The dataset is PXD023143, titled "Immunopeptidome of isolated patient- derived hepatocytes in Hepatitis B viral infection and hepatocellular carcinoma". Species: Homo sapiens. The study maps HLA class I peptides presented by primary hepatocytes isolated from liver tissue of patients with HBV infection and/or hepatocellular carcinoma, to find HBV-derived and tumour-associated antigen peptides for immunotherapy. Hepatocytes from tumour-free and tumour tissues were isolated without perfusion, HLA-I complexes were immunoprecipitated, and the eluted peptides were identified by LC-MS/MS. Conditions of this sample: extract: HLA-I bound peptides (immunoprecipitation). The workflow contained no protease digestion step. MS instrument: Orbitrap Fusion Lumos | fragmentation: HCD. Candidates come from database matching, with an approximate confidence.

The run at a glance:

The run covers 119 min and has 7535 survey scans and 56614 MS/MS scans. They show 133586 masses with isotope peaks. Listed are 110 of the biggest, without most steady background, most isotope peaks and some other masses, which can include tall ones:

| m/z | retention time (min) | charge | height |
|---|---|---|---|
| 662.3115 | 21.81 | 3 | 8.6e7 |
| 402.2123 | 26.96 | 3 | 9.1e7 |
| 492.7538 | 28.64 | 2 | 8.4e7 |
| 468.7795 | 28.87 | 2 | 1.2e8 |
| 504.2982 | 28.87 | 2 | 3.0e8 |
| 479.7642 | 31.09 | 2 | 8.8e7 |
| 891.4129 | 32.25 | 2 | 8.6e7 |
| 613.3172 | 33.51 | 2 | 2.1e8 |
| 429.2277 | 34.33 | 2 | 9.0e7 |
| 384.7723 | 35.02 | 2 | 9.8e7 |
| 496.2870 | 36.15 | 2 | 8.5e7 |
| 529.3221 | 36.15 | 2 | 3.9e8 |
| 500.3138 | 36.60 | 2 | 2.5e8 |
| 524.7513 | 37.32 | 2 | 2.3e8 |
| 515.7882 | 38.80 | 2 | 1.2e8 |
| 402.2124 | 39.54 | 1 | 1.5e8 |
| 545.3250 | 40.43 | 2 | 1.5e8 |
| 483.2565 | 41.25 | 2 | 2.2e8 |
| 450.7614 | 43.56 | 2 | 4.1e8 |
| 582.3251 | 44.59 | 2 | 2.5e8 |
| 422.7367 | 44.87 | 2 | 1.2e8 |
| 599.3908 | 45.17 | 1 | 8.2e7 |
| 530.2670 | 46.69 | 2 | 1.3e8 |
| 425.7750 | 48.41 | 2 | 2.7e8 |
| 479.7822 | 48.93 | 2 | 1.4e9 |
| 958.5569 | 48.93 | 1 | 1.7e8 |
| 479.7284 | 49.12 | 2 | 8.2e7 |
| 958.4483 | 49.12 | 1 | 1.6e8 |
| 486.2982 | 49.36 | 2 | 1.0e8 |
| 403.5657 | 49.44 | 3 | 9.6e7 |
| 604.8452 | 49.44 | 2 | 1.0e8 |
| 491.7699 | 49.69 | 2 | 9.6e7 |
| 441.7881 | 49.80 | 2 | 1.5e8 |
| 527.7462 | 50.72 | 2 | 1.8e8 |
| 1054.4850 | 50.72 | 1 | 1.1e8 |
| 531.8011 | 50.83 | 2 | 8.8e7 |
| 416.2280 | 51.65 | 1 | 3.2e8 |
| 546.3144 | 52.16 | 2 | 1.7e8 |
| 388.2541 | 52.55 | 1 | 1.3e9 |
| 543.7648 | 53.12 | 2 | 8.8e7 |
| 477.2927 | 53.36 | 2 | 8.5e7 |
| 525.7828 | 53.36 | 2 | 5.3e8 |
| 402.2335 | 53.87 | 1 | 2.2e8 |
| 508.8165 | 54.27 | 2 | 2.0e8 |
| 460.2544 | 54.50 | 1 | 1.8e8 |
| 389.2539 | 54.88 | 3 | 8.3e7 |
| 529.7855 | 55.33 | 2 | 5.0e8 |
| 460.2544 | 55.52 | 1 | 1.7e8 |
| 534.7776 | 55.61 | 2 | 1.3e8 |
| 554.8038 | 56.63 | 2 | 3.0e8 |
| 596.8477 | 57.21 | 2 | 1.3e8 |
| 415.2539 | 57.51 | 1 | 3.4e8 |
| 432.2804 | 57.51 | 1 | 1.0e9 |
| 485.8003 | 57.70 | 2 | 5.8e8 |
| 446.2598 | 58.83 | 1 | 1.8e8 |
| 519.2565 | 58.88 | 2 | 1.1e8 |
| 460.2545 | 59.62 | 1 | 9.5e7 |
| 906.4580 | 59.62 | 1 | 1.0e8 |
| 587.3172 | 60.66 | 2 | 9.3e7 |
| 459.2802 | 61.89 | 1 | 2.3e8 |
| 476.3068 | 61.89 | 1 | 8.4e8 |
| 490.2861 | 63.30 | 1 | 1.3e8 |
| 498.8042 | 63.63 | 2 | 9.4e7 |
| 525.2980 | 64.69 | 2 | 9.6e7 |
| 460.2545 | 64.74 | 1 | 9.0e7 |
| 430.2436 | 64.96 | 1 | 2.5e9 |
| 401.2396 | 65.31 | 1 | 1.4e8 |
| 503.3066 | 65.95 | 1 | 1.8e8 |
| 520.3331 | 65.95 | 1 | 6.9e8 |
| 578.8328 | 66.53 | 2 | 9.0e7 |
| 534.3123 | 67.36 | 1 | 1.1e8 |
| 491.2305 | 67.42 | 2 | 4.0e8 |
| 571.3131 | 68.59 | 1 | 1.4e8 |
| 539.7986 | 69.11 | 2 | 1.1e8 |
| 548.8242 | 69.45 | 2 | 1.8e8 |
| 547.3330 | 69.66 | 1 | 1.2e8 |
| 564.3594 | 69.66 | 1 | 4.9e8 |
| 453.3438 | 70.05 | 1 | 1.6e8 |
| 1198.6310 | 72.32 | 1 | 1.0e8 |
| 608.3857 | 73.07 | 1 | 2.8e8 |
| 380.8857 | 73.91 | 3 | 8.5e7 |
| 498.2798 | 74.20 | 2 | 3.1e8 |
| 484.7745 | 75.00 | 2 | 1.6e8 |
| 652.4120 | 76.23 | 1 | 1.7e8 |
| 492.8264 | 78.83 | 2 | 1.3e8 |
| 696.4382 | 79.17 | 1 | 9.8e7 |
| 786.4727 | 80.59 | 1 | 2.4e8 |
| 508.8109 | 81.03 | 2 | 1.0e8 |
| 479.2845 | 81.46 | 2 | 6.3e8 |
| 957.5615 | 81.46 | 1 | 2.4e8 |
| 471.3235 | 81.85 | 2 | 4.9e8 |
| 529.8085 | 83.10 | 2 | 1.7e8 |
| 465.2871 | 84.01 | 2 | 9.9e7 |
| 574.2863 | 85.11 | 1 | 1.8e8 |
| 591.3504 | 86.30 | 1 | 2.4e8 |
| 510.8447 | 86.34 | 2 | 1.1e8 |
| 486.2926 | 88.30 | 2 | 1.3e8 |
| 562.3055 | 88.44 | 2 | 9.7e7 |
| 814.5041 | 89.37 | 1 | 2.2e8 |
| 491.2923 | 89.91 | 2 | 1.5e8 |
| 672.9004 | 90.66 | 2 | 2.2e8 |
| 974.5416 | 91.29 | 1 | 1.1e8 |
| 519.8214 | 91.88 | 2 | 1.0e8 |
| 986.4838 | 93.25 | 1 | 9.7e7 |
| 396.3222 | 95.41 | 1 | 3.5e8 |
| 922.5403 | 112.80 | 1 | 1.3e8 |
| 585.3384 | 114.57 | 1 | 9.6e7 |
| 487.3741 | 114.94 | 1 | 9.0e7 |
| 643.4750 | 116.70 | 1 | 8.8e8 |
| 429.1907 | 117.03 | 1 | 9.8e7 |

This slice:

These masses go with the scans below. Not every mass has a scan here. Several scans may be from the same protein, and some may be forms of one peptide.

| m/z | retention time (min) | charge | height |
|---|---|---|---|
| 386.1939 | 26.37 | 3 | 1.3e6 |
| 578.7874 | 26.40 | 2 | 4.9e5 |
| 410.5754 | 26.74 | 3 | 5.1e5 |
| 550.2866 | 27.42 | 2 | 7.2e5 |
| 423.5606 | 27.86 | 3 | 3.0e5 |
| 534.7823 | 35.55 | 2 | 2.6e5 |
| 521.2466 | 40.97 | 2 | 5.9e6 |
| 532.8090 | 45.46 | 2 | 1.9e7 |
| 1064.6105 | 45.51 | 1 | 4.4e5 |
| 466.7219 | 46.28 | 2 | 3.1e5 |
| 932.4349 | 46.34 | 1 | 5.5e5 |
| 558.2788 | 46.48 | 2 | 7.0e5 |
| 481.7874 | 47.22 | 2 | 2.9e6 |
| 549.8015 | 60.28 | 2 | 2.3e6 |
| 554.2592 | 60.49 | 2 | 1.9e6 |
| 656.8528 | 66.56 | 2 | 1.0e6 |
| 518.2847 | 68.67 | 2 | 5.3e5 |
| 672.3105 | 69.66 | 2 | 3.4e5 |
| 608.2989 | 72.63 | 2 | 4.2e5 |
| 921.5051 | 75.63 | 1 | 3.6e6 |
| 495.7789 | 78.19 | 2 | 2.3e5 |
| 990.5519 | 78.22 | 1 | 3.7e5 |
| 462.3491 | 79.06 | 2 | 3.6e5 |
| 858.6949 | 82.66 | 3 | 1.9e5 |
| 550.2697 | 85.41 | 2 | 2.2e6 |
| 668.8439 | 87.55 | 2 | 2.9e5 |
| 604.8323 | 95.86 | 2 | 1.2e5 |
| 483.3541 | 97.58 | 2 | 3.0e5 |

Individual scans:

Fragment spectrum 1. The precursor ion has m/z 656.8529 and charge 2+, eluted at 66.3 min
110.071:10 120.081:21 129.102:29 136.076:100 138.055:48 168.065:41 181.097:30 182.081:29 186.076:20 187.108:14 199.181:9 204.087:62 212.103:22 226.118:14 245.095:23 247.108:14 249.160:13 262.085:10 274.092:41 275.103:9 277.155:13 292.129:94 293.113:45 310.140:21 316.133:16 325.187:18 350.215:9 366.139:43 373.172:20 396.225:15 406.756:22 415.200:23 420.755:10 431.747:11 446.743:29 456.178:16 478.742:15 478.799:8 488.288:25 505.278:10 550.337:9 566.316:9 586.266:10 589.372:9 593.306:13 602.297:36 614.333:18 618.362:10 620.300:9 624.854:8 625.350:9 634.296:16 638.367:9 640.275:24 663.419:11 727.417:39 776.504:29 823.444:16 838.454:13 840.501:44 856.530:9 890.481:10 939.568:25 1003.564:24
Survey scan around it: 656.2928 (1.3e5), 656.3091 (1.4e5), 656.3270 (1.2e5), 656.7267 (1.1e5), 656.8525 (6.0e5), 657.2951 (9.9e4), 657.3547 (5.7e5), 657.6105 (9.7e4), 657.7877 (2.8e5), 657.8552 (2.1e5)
Leading candidate: M[Oxidation]PAVKAIIYQY - 0.99
Assignments:
- 136.076: immonium Y
- 181.097: b2-CH4SO
- 182.081: y1
- 245.095: b2
- 292.129: y2-H2O
- 293.113: y2-NH3
- 310.140: y2
- 316.133: b3
- 415.200: b4
- 420.755: b8²⁺
- 456.178: y3-NH3
- 550.337: b6-CH4SO
- 566.316: b10²⁺
- 614.333: b6
- 624.854: p-CH4SO²⁺
- 625.350: p-CH4SO²⁺ 13C
- 663.419: b7-CH4SO
- 727.417: b7
- 776.504: b8-CH4SO
- 840.501: b8
- 939.568: b9-CH4SO
- 1003.564: b9

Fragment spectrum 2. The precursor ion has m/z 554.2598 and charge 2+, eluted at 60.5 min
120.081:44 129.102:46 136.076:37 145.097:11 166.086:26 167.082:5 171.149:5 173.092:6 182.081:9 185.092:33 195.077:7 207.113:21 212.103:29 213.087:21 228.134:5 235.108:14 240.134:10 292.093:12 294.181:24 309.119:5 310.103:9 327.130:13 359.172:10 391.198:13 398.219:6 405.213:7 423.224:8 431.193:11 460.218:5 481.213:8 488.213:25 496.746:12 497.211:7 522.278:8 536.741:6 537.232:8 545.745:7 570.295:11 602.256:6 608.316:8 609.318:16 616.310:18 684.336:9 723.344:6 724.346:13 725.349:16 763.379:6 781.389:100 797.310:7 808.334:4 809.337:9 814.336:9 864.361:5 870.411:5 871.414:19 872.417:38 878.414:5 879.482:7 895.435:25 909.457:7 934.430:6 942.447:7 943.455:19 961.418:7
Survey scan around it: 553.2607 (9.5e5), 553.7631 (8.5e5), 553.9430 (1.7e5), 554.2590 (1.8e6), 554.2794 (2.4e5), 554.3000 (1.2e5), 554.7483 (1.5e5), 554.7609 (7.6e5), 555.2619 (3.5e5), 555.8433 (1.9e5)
Leading candidate: DPNPNFEKF - 0.99
Assignments:
- 120.081: immonium F
- 166.086: y1
- 185.092: a2
- 195.077: b2-H2O
- 212.103: internal-PN
- 213.087: b2
- 294.181: y2
- 309.119: b3-H2O
- 310.103: b3-NH3
- 327.130: b3
- 359.172: internal-PNF
- 391.198: y6²⁺
- 405.213: y3-H2O
- 423.224: y3
- 488.213: internal-PNFE
- 496.746: y8²⁺
- 545.745: p-NH3²⁺
- 570.295: y4
- 616.310: internal-PNFEK
- 684.336: y5
- 763.379: y6-H2O
- 781.389: y6
- 797.310: b7-NH3
- 814.336: b7
- 895.435: y7

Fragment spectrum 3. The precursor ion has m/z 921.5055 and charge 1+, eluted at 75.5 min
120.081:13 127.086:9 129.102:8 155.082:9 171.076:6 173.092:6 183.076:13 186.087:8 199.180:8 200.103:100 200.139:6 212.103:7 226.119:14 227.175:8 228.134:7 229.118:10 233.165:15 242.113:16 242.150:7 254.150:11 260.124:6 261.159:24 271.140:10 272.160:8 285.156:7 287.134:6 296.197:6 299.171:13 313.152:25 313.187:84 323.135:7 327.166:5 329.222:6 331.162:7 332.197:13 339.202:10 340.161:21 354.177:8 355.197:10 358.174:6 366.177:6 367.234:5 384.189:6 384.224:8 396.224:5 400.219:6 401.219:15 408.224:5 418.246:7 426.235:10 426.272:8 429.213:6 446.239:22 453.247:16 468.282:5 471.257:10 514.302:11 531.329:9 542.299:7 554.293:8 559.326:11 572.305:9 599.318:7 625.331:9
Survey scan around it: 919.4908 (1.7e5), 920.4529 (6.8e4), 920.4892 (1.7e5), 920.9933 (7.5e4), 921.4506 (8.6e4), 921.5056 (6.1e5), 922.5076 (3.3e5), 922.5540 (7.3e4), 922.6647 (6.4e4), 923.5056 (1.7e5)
Leading candidate: AQIISATAF - 0.70 / TANLAAFLT - 0.05
Assignments for the leading candidate:
- 120.081: immonium F
- 200.103: b2
- 242.113: internal-SAT-H2O
- 254.150: internal-ISA-H2O
- 260.124: internal-SAT
- 272.160: internal-ISA
- 313.187: b3
- 331.162: internal-SATA
- 426.272: b4

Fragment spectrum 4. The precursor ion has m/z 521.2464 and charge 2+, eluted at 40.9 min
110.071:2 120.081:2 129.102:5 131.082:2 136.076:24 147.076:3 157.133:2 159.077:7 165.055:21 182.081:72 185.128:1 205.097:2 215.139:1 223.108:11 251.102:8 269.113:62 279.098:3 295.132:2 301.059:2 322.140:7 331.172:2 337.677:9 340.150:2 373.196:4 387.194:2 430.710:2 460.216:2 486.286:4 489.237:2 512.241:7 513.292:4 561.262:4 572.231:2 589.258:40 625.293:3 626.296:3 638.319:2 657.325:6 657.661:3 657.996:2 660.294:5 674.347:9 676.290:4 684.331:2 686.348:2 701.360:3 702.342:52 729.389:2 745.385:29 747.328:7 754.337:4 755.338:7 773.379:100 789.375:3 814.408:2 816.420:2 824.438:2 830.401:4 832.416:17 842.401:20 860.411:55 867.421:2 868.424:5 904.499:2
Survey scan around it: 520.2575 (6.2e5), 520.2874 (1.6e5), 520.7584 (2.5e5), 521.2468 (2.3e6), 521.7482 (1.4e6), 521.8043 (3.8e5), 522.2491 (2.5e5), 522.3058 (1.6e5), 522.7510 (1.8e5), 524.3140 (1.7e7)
Leading candidate: SSREEIASY - 0.99
Assignments:
- 131.082: internal-AS-CO
- 136.076: immonium Y
- 147.076: a2
- 157.133: internal-IA-CO
- 159.077: internal-AS
- 182.081: y1
- 185.128: internal-IA
- 251.102: y2-H2O
- 269.113: y2
- 295.132: b5²⁺
- 322.140: y3-H2O
- 331.172: b3
- 340.150: y3
- 387.194: b7²⁺
- 430.710: b8²⁺
- 460.216: b4
- 512.241: p-H2O²⁺
- 561.262: a5
- 572.231: b5-NH3
- 589.258: b5
- 674.347: a6
- 684.331: b6-H2O
- 702.342: b6
- 745.385: a7
- 773.379: b7
- 832.416: a8
- 842.401: b8-H2O
- 860.411: b8
- 867.421: y7

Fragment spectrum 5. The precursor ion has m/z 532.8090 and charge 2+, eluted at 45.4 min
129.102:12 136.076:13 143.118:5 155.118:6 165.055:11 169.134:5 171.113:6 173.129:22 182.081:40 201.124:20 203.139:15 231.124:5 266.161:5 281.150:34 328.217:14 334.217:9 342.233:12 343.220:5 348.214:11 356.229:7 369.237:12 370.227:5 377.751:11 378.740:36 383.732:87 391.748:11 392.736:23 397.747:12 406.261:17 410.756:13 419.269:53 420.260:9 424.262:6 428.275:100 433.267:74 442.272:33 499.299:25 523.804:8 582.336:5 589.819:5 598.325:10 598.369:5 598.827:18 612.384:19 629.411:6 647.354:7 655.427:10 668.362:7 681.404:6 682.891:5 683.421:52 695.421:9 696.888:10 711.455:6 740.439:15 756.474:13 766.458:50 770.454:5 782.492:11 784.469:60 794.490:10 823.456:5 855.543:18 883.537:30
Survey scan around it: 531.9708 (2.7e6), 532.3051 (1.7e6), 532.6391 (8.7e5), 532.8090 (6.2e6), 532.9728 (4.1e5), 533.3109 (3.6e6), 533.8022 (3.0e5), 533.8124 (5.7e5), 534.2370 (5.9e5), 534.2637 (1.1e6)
Leading candidate: RVKDLATVY - 0.99
Assignments:
- 136.076: immonium Y
- 173.129: internal-TV-CO
- 182.081: y1
- 201.124: internal-TV
- 281.150: y2
- 383.732: b7-H2O²⁺
- 392.736: b7²⁺
- 433.267: b8-H2O²⁺
- 442.272: b8²⁺
- 499.299: b4
- 523.804: p-H2O²⁺
- 612.384: b5
- 655.427: a6
- 683.421: b6
- 756.474: a7
- 766.458: b7-H2O
- 784.469: b7
- 855.543: a8
- 883.537: b8

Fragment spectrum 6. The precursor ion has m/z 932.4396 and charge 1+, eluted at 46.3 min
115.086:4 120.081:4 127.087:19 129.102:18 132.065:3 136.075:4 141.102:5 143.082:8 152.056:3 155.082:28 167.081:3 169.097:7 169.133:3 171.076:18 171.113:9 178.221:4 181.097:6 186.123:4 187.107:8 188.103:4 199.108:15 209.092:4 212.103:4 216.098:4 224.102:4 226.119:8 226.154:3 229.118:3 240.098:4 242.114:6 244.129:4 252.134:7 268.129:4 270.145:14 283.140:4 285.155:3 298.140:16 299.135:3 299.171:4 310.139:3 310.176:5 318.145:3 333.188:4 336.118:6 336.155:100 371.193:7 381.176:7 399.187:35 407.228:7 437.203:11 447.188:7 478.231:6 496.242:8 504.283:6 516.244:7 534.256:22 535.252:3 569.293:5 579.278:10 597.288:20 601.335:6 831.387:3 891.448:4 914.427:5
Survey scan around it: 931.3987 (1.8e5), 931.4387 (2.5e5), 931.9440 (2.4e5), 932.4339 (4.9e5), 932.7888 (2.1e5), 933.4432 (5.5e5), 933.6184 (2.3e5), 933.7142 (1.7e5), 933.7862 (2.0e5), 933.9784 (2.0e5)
Leading candidate: TPAEPTPGY - 0.99
Assignments:
- 127.087: internal-PG-CO
- 136.075: immonium Y
- 141.102: internal-PA-CO
- 155.082: internal-PG
- 169.097: internal-PA
- 171.113: a2
- 199.108: b2
- 270.145: b3
- 298.140: internal-PAE
- 318.145: y3-H2O
- 336.155: y3
- 371.193: a4
- 381.176: b4-H2O
- 399.187: b4
- 437.203: y4
- 478.231: b5-H2O
- 496.242: b5
- 516.244: y5-H2O
- 534.256: y5
- 569.293: a6
- 579.278: b6-H2O
- 597.288: b6
- 831.387: y8
- 914.427: p-H2O

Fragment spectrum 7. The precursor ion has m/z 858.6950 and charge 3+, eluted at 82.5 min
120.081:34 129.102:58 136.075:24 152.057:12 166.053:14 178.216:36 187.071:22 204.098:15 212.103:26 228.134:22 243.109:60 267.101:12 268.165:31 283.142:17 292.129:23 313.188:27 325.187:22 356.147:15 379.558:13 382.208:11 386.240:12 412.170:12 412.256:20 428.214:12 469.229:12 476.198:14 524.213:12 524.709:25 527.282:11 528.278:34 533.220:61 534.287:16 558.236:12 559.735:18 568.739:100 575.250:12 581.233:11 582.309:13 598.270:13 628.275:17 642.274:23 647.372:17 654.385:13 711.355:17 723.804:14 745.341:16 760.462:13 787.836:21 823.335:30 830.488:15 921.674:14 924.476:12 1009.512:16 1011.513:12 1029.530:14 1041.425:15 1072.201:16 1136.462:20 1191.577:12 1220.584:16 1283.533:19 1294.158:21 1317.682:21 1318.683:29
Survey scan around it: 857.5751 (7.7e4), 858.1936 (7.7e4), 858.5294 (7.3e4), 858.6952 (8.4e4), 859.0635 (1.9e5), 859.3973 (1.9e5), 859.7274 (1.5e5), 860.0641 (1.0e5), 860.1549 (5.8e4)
Leading candidate: not identified

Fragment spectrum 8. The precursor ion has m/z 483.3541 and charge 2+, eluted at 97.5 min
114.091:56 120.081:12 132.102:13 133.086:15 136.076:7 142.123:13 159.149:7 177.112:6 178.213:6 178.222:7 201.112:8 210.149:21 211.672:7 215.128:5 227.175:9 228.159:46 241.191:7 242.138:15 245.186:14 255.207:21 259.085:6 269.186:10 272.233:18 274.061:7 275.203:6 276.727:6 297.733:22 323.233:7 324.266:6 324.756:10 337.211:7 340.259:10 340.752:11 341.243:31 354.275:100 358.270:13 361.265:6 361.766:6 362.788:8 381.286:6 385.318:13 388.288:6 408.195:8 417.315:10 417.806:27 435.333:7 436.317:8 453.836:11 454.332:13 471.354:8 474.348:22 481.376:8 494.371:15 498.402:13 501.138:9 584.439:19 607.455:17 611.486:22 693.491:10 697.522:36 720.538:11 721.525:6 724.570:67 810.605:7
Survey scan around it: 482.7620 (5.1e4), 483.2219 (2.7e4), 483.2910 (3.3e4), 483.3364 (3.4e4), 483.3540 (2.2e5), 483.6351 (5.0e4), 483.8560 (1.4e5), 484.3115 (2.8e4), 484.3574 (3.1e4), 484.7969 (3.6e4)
Leading candidate: [Acetyl]-LLLLLLLL - 0.20 / [Acetyl]-LLILLLLL - 0.20 / [Acetyl]-LILLLLLI - 0.20 / [Acetyl]-ILLLLLLL - 0.05
Assignments for the leading candidate:
- 114.091: y1-H2O
- 132.102: y1
- 227.175: y2-H2O
- 241.191: a2
- 245.186: y2
- 269.186: b2
- 340.259: y3-H2O
- 354.275: a3
- 358.270: y3
- 471.354: y4
- 474.348: p-H2O²⁺
- 584.439: y5
- 697.522: y6
- 721.525: b6
- 810.605: y7

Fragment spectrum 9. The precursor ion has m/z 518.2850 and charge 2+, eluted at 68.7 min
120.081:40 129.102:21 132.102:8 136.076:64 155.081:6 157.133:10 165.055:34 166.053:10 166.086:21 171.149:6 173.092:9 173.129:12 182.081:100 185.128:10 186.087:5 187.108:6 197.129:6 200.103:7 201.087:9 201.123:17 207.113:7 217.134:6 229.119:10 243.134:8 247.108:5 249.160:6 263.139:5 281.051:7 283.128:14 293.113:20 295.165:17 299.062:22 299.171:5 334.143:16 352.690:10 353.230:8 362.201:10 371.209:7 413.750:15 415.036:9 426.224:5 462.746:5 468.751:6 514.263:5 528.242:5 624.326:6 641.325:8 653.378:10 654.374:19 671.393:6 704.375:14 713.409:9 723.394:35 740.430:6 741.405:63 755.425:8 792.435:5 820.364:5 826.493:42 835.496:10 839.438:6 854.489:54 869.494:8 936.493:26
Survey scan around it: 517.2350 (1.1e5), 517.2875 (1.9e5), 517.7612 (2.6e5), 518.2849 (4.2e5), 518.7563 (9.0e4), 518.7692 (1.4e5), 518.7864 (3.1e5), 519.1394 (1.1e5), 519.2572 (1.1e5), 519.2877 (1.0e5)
Leading candidate: VPRPGFSLY - 0.99
Assignments:
- 120.081: immonium F
- 136.076: immonium Y
- 155.081: internal-PG
- 173.129: internal-SL-CO
- 182.081: y1
- 197.129: b2
- 201.123: internal-SL
- 217.134: b4-NH3²⁺
- 295.165: y2
- 353.230: b3
- 362.201: b7-H2O²⁺
- 371.209: b7²⁺
- 468.751: y8²⁺
- 654.374: b6
- 713.409: a7
- 723.394: b7-H2O
- 741.405: b7
- 826.493: a8
- 839.438: y7
- 854.489: b8
- 936.493: y8

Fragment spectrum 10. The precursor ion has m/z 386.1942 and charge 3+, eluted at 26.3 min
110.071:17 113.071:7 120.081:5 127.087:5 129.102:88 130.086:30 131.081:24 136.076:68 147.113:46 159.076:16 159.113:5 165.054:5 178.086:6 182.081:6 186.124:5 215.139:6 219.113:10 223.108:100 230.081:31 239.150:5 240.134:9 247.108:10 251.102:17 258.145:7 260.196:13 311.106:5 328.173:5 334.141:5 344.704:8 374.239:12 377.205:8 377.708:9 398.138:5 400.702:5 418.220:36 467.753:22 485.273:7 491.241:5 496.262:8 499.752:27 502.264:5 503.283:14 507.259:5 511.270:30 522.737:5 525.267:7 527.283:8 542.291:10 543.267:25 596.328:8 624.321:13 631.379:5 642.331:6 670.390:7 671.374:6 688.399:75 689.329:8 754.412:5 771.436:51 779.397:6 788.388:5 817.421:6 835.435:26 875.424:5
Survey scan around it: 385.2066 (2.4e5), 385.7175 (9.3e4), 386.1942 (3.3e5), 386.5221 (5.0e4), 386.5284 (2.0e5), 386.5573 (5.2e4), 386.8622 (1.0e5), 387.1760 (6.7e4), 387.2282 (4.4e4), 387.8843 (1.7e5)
Leading candidate: ASYM[Oxidation]GKENLK - 0.99
Assignments:
- 129.102: y1-H2O
- 130.086: y1-NH3
- 131.081: a2
- 136.076: immonium Y
- 147.113: y1
- 159.076: b2
- 186.124: internal-GK
- 223.108: internal-SY-CO
- 240.134: internal-KE-H2O
- 251.102: internal-SY
- 258.145: internal-KE
- 260.196: y2
- 311.106: internal-YM[Oxidation]
- 344.704: y6²⁺
- 374.239: y3
- 398.138: internal-SYM[Oxidation]
- 418.220: y7²⁺
- 467.753: y8-CH4SO²⁺
- 485.273: y4-H2O
- 491.241: y8-NH3²⁺
- 499.752: y8²⁺
- 503.283: y4
- 511.270: y9-CH4SO²⁺
- 543.267: y9²⁺
- 631.379: y5
- 670.390: y6-H2O
- 671.374: y6-NH3
- 688.399: y6
- 771.436: y7-CH4SO
- 817.421: y7-H2O
- 835.435: y7

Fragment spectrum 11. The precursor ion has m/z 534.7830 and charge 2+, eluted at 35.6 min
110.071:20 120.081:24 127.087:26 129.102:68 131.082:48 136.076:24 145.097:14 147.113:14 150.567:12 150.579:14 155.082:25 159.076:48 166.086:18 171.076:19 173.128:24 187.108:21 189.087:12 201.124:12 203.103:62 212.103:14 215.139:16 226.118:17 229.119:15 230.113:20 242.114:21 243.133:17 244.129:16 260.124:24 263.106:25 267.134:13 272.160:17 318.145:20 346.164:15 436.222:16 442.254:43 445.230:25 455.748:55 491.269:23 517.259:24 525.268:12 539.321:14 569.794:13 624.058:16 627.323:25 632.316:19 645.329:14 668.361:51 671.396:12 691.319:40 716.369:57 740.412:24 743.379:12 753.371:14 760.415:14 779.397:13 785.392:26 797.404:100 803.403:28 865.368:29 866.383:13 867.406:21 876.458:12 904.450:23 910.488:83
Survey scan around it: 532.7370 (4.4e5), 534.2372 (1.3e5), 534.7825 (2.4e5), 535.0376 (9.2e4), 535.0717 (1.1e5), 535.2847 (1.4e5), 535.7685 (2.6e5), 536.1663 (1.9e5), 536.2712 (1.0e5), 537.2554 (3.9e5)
Leading candidate: SALEEYTKK - 0.99
Assignments:
- 129.102: y1-H2O
- 131.082: a2
- 136.076: immonium Y
- 147.113: y1
- 159.076: b2
- 272.160: b3
- 455.748: y7²⁺
- 491.269: y8²⁺
- 539.321: y4
- 668.361: y5
- 779.397: y6-H2O
- 797.404: y6
- 910.488: y7

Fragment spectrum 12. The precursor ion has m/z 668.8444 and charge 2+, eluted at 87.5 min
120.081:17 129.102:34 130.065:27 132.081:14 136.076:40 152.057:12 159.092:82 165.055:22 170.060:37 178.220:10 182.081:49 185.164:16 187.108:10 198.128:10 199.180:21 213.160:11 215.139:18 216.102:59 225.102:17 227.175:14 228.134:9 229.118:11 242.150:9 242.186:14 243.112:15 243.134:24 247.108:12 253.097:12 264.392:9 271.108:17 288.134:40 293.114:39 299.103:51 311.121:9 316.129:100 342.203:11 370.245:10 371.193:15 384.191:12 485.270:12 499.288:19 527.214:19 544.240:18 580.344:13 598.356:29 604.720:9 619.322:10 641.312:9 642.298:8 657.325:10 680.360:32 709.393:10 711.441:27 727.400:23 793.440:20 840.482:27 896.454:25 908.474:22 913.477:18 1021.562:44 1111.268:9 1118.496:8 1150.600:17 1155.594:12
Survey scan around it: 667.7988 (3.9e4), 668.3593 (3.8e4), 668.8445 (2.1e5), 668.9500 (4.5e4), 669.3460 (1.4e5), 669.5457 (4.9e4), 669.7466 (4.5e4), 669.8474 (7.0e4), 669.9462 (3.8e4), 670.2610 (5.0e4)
Leading candidate: WEIDLKQLEY - 0.99
Assignments:
- 136.076: immonium Y
- 159.092: immonium W
- 182.081: y1
- 215.139: internal-EI-CO
- 229.118: internal-ID
- 242.150: internal-QL
- 242.186: internal-LK
- 243.134: internal-EI
- 288.134: a2
- 293.114: y2-H2O
- 311.121: y2
- 316.129: b2
- 342.203: internal-IDL
- 370.245: internal-LKQ
- 371.193: internal-QLE
- 485.270: internal-DLKQ
- 499.288: internal-KQLE
- 544.240: b4
- 657.325: b5
- 680.360: y5
- 793.440: y6
- 896.454: b7-NH3
- 908.474: y7
- 913.477: b7
- 1021.562: y8
- 1150.600: y9
- 1155.594: b9

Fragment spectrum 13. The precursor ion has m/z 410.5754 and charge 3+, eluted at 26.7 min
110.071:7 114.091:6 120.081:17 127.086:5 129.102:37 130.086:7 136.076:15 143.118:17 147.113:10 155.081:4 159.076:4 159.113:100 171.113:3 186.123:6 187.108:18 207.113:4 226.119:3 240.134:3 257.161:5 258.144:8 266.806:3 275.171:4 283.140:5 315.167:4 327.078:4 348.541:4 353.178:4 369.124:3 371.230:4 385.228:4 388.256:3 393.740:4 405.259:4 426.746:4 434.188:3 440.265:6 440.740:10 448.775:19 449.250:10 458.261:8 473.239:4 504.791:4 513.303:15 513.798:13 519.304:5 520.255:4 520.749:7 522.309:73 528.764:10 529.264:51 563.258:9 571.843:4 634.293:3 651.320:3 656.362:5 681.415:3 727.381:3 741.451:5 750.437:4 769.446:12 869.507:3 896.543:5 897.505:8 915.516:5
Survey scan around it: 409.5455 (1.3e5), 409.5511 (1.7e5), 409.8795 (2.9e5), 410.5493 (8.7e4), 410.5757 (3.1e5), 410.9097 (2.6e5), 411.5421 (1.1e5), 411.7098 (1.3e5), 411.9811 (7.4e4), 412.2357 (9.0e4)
Leading candidate: SVFSKRHLQK - 0.99
Assignments:
- 110.071: immonium H
- 120.081: immonium F
- 129.102: y1-H2O
- 130.086: y1-NH3
- 147.113: y1
- 159.113: a2
- 187.108: b2
- 257.161: y2-H2O
- 258.144: y2-NH3
- 275.171: y2
- 348.541: y8³⁺
- 371.230: y3-NH3
- 388.256: y3
- 405.259: y6²⁺
- 440.265: y7-NH3²⁺
- 448.775: y7²⁺
- 513.303: y8-H2O²⁺
- 513.798: y8-NH3²⁺
- 519.304: internal-FSKR
- 522.309: y8²⁺
- 571.843: y9²⁺
- 681.415: y5
- 896.543: y7

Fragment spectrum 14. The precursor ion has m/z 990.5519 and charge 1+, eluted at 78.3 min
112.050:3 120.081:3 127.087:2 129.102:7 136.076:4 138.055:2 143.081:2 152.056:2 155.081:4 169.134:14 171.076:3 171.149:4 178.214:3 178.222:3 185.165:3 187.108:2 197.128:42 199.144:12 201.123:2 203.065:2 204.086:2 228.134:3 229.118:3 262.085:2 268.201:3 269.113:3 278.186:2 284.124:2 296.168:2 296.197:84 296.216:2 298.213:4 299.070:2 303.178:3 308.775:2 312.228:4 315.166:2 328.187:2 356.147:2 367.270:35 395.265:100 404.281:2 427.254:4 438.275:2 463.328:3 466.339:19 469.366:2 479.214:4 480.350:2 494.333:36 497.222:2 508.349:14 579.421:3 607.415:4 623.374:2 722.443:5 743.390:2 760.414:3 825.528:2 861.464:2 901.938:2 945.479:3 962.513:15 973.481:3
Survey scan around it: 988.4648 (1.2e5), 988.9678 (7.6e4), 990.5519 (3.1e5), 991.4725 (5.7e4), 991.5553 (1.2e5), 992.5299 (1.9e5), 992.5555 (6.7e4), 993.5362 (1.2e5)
Leading candidate: VPVVVIDSY - 0.99
Assignments:
- 136.076: immonium Y
- 169.134: a2
- 171.149: internal-VV-CO
- 197.128: b2
- 199.144: internal-VV
- 201.123: internal-ID-CO
- 203.065: internal-DS
- 229.118: internal-ID
- 268.201: a3
- 269.113: y2
- 296.197: b3
- 298.213: internal-VVV
- 312.228: internal-VVI
- 328.187: internal-VID
- 367.270: a4
- 395.265: b4
- 427.254: internal-VVID
- 466.339: a5
- 479.214: y4-H2O
- 494.333: b5
- 497.222: y4
- 508.349: internal-PVVVI
- 579.421: a6
- 607.415: b6
- 623.374: internal-PVVVID
- 722.443: b7

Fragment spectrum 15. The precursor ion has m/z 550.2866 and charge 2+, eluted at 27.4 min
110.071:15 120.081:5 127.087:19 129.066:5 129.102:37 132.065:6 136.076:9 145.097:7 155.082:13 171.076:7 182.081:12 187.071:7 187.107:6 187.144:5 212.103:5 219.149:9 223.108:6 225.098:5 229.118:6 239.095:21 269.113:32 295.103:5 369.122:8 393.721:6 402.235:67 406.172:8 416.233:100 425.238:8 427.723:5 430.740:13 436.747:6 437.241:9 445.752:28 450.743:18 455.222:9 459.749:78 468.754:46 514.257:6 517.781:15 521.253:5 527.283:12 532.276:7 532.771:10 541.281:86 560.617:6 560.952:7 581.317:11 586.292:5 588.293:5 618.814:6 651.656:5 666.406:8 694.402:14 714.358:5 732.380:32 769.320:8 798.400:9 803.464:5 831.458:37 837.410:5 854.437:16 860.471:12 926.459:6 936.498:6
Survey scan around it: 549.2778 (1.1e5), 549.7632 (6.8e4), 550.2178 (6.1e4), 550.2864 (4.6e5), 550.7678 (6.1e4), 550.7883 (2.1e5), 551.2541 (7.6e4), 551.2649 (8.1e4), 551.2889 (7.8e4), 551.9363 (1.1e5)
Leading candidate: [Gln->pyro-Glu]-QQKGRLHSY - 0.99
Assignments:
- 110.071: immonium H
- 136.076: immonium Y
- 182.081: y1
- 212.103: a2
- 225.098: internal-HS
- 269.113: y2
- 406.172: y3
- 416.233: b7²⁺
- 430.740: y7²⁺
- 450.743: b8-H2O²⁺
- 459.749: b8²⁺
- 541.281: p-H2O²⁺
- 581.317: b5
- 666.406: a6
- 694.402: b6
- 732.380: y6
- 803.464: a7
- 831.458: b7
- 860.471: y7

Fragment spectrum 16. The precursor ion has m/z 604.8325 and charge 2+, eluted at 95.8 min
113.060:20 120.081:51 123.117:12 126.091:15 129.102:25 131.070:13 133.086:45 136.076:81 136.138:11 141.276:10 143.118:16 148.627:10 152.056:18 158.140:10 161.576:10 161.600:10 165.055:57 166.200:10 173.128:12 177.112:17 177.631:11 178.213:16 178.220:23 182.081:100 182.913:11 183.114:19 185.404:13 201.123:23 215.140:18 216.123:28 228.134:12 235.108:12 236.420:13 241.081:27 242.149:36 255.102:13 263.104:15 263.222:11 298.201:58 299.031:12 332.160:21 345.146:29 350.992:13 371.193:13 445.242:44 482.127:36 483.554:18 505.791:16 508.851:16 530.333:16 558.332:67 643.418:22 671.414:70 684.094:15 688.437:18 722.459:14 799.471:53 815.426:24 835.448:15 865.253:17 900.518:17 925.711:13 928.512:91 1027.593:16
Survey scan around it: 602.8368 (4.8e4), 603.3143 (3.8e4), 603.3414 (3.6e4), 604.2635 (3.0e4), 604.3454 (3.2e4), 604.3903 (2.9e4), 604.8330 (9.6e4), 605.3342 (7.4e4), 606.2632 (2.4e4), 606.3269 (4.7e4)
Leading candidate: LPYALLQEVY - 0.99
Assignments:
- 136.076: immonium Y
- 182.081: y1
- 332.160: internal-PYA
- 371.193: internal-LQE
- 445.242: b4
- 530.333: a5
- 558.332: b5
- 643.418: a6
- 671.414: b6
- 799.471: b7
- 835.448: y7
- 900.518: a8
- 928.512: b8
- 1027.593: b9

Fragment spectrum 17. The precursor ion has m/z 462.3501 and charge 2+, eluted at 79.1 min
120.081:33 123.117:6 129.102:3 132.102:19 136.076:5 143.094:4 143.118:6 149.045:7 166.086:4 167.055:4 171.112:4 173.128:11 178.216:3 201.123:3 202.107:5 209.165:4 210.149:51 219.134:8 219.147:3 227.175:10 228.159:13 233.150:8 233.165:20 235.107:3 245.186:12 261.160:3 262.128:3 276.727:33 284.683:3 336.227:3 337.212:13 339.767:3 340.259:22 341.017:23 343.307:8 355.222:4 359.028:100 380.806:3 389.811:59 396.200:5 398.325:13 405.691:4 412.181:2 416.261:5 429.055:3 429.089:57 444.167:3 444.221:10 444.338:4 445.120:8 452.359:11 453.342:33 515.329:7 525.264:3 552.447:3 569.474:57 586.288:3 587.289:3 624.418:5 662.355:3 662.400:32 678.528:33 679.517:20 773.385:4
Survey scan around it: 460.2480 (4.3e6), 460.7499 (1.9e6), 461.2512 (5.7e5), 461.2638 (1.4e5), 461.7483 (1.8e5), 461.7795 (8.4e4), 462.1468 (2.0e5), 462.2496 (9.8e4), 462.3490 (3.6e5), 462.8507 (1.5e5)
Leading candidate: LLLLLLLL - 0.15 / LLILLLLL - 0.15 / LILLLLLI - 0.15 / ILLLLLLL - 0.05
Assignments for the leading candidate:
- 132.102: y1
- 209.165: b2-H2O
- 227.175: b2
- 245.186: y2
- 340.259: b3
- 453.342: b4
- 679.517: b6

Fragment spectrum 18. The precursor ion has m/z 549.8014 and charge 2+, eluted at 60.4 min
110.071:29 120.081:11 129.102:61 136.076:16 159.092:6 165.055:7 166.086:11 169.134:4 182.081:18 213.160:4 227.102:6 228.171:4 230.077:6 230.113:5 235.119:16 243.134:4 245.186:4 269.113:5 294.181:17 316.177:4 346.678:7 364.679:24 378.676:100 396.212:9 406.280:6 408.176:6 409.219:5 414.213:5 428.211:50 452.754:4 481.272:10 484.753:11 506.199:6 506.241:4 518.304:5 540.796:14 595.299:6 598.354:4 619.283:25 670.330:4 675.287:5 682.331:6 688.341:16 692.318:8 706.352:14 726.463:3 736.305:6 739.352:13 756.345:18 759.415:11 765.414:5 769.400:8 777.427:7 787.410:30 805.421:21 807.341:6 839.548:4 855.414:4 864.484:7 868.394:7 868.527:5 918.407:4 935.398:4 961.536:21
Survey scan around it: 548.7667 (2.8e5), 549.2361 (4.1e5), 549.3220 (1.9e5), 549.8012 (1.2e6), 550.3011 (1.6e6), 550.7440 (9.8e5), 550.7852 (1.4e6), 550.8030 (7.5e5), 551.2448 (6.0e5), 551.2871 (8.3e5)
Leading candidate: HPVDGLSVKF - 0.99
Assignments:
- 110.071: immonium H
- 120.081: immonium F
- 166.086: y1
- 235.119: b2
- 294.181: y2
- 316.177: b3-H2O
- 481.272: y9²⁺
- 506.241: b5
- 540.796: p-H2O²⁺
- 688.341: b7-H2O
- 706.352: b7
- 765.414: y7
- 777.427: a8
- 787.410: b8-H2O
- 805.421: b8
- 864.484: y8
- 961.536: y9
Probably mixed in: RM[Oxidation]SDLHVLL, charge 2, m/z 550.30; its peaks: y2 245.186, b4 506.199, b5 619.283, b6 756.345, b7 855.414

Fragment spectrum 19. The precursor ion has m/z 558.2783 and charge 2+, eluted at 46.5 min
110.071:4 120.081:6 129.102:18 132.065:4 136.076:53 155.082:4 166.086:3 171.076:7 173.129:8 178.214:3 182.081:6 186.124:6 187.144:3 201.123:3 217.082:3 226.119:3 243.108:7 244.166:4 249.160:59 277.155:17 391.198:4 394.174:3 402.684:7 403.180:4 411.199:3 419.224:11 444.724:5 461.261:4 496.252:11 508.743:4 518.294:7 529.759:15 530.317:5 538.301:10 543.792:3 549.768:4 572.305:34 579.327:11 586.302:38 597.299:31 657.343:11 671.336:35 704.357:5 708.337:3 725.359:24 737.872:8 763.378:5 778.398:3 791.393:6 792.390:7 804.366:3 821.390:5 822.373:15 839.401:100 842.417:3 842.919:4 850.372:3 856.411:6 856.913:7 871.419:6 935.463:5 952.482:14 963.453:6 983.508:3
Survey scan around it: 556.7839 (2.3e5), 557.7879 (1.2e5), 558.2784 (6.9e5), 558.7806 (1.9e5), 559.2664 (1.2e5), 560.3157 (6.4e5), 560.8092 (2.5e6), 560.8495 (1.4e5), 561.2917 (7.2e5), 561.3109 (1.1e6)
Leading candidate: YLNQTSRSF - 0.99
Assignments:
- 120.081: immonium F
- 136.076: immonium Y
- 166.086: y1
- 243.108: internal-NQ
- 249.160: a2
- 277.155: b2
- 391.198: b3
- 411.199: y7-H2O²⁺
- 496.252: y4
- 549.768: p-NH3²⁺
- 597.299: y5
- 708.337: y6-NH3
- 725.359: y6
- 821.390: y7-H2O
- 822.373: y7-NH3
- 839.401: y7
- 935.463: y8-NH3
- 952.482: y8

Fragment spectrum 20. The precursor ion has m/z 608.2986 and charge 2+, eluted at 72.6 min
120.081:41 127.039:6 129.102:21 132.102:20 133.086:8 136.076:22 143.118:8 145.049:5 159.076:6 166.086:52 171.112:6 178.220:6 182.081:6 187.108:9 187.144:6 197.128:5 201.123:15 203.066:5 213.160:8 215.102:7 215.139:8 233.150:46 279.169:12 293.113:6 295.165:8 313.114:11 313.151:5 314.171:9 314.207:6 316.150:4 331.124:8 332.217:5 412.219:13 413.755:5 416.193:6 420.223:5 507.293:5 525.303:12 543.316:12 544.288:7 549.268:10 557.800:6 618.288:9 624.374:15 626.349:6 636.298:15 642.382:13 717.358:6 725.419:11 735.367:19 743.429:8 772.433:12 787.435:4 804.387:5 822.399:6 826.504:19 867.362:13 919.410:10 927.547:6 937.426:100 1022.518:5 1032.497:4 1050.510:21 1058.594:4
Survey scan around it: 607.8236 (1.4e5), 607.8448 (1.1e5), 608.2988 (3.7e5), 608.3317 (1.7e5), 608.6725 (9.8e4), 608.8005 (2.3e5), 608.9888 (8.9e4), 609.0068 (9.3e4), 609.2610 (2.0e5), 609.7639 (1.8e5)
Leading candidate: KQYESVSDLF - 0.99
Assignments:
- 120.081: immonium F
- 136.076: immonium Y
- 166.086: y1
- 187.108: internal-SV
- 203.066: internal-SD
- 279.169: y2
- 293.113: internal-YE
- 316.150: internal-ESV
- 420.223: b3
- 549.268: b4
- 618.288: b5-H2O
- 636.298: b5
- 717.358: b6-H2O
- 735.367: b6
- 804.387: b7-H2O
- 822.399: b7
- 919.410: b8-H2O
- 937.426: b8
- 1022.518: a9
- 1032.497: b9-H2O
- 1050.510: b9

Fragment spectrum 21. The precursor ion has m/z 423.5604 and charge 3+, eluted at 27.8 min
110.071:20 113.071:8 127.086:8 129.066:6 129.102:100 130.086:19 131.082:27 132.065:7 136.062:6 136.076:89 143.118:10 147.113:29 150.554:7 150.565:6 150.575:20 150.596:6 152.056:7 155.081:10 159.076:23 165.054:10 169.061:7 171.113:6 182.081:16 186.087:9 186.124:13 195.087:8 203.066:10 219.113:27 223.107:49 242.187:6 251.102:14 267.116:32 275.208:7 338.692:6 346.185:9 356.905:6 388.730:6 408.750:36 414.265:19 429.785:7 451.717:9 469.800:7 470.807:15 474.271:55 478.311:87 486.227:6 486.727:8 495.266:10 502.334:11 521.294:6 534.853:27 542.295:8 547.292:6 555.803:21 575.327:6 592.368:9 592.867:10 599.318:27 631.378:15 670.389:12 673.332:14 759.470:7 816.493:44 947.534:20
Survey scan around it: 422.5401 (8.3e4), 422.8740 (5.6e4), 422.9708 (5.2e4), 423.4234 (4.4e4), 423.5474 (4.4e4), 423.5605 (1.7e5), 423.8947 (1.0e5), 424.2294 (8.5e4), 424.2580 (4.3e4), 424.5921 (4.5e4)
Against scan 10, this peptide measures about 112.10 Da heavier. Recurring here: that scan's b2 and y1. Moved by the same mass, divided by the ion's charge: scan 10's y7 to 947.534 (y8 here), y7²⁺ to 474.271 (y8²⁺ here), y8²⁺ to 555.803 (y9²⁺ here), y9²⁺ to 599.318 (y10²⁺ here).
Leading candidate: ASYMGKENLKK - 0.99
Assignments:
- 129.102: y1-H2O
- 130.086: y1-NH3
- 131.082: a2
- 136.076: immonium Y
- 147.113: y1
- 159.076: b2
- 275.208: y2
- 408.750: y7²⁺
- 474.271: y8²⁺
- 502.334: y4
- 547.292: y9-NH3²⁺
- 555.803: y9²⁺
- 599.318: y10²⁺
- 631.378: y5
- 759.470: y6
- 816.493: y7
- 947.534: y8

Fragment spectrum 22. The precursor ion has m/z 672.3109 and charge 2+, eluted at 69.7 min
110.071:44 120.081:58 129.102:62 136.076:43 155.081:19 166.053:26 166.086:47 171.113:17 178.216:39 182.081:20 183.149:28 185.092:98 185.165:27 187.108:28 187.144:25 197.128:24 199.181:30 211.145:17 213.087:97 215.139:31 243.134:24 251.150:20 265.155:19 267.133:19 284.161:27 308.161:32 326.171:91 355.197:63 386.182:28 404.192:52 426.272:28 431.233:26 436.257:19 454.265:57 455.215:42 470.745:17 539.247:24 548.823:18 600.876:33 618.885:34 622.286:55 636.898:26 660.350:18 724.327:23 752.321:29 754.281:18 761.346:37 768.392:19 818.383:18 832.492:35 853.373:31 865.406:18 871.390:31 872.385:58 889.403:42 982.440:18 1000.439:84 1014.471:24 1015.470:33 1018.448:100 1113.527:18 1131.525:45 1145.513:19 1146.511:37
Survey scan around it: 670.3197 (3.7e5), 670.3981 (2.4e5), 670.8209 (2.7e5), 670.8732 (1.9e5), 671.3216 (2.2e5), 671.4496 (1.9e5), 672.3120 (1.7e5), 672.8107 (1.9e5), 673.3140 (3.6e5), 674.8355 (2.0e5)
Leading candidate: DPLEQDELHTF - 0.99
Assignments:
- 110.071: immonium H
- 120.081: immonium F
- 166.086: y1
- 183.149: internal-PL-CO
- 185.092: a2
- 211.145: internal-PL
- 213.087: b2
- 215.139: internal-LE-CO
- 243.134: internal-LE
- 251.150: internal-LH
- 267.133: y2
- 308.161: b3-H2O
- 326.171: b3
- 386.182: y3-H2O
- 404.192: y3
- 455.215: b4
- 539.247: b9²⁺
- 761.346: y6
- 871.390: y7-H2O
- 872.385: y7-NH3
- 889.403: y7
- 1000.439: y8-H2O
- 1018.448: y8
- 1113.527: y9-H2O
- 1131.525: y9

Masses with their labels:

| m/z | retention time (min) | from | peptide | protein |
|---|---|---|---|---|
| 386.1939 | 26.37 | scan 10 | ASYM[Oxidation]GKENLK | SYNE2 |
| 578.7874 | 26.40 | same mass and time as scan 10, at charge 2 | ASYM[Oxidation]GKENLK | SYNE2 |
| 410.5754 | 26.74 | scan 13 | SVFSKRHLQK | TAT |
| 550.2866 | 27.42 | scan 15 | [Gln->pyro-Glu]-QQKGRLHSY | CIDEB |
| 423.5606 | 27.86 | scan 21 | ASYMGKENLKK | SYNE2 |
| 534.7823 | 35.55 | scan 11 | SALEEYTKK | APOA1 |
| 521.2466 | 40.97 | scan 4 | SSREEIASY | TAT |
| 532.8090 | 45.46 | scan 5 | RVKDLATVY | APOA1 |
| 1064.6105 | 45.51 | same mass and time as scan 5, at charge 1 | RVKDLATVY | APOA1 |
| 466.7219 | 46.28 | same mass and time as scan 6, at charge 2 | TPAEPTPGY | TSC2 |
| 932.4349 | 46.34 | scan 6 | TPAEPTPGY | TSC2 |
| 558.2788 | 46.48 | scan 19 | YLNQTSRSF | FDFT1 |
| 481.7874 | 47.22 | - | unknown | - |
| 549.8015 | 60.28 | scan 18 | HPVDGLSVKF | CYP26B1 |
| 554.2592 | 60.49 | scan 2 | DPNPNFEKF | TMT1A |
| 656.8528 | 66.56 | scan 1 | M[Oxidation]PAVKAIIYQY | FDFT1 |
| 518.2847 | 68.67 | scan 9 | VPRPGFSLY | TAT |
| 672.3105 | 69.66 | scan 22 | DPLEQDELHTF | HUWE1 |
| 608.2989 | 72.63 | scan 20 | KQYESVSDLF | SYNE2 |
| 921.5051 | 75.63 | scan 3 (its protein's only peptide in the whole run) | AQIISATAF (uncertain) | TEAD4, if the peptide is right (rests on one peptide) |
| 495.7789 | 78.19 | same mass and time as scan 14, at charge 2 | VPVVVIDSY | ALG9 |
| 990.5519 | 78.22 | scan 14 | VPVVVIDSY | ALG9 |
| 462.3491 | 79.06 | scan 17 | LLLLLLLL (only a guess) | SYNE2 (or a close relative), if the peptide is right |
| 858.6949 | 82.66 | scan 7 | unknown | - |
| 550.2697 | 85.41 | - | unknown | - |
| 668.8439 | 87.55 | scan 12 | WEIDLKQLEY | TAT |
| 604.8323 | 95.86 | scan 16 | LPYALLQEVY | SYNE2 |
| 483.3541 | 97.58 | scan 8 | [Acetyl]-LLLLLLLL (only a guess) | SYNE2 (or a close relative), if the peptide is right |

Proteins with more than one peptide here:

- Scans 1 and 19: 2 peptides of Squalene synthase (FDFT1, P37268). These scans cover residues 46-54 and 331-341 of its 417 residues.
- Scans 4, 9, 12 and 13: 4 peptides of Tyrosine aminotransferase (TAT, P17735). These scans cover residues 117-125, 164-172, 194-203 and 223-232 of its 454 residues.
- Scans 5 and 11: 2 peptides of Apolipoprotein A-I (APOA1, P02647). These scans cover residues 34-42 and 255-263 of its 267 residues.
- Scans 10, 16, 20 and 21: 4 peptides of Nesprin-2 (SYNE2, Q8WXH0). These scans cover residues 1562-1572, 1816-1825 and 4701-4710 of its 6885 residues. Scans 8 and 17 may belong here too.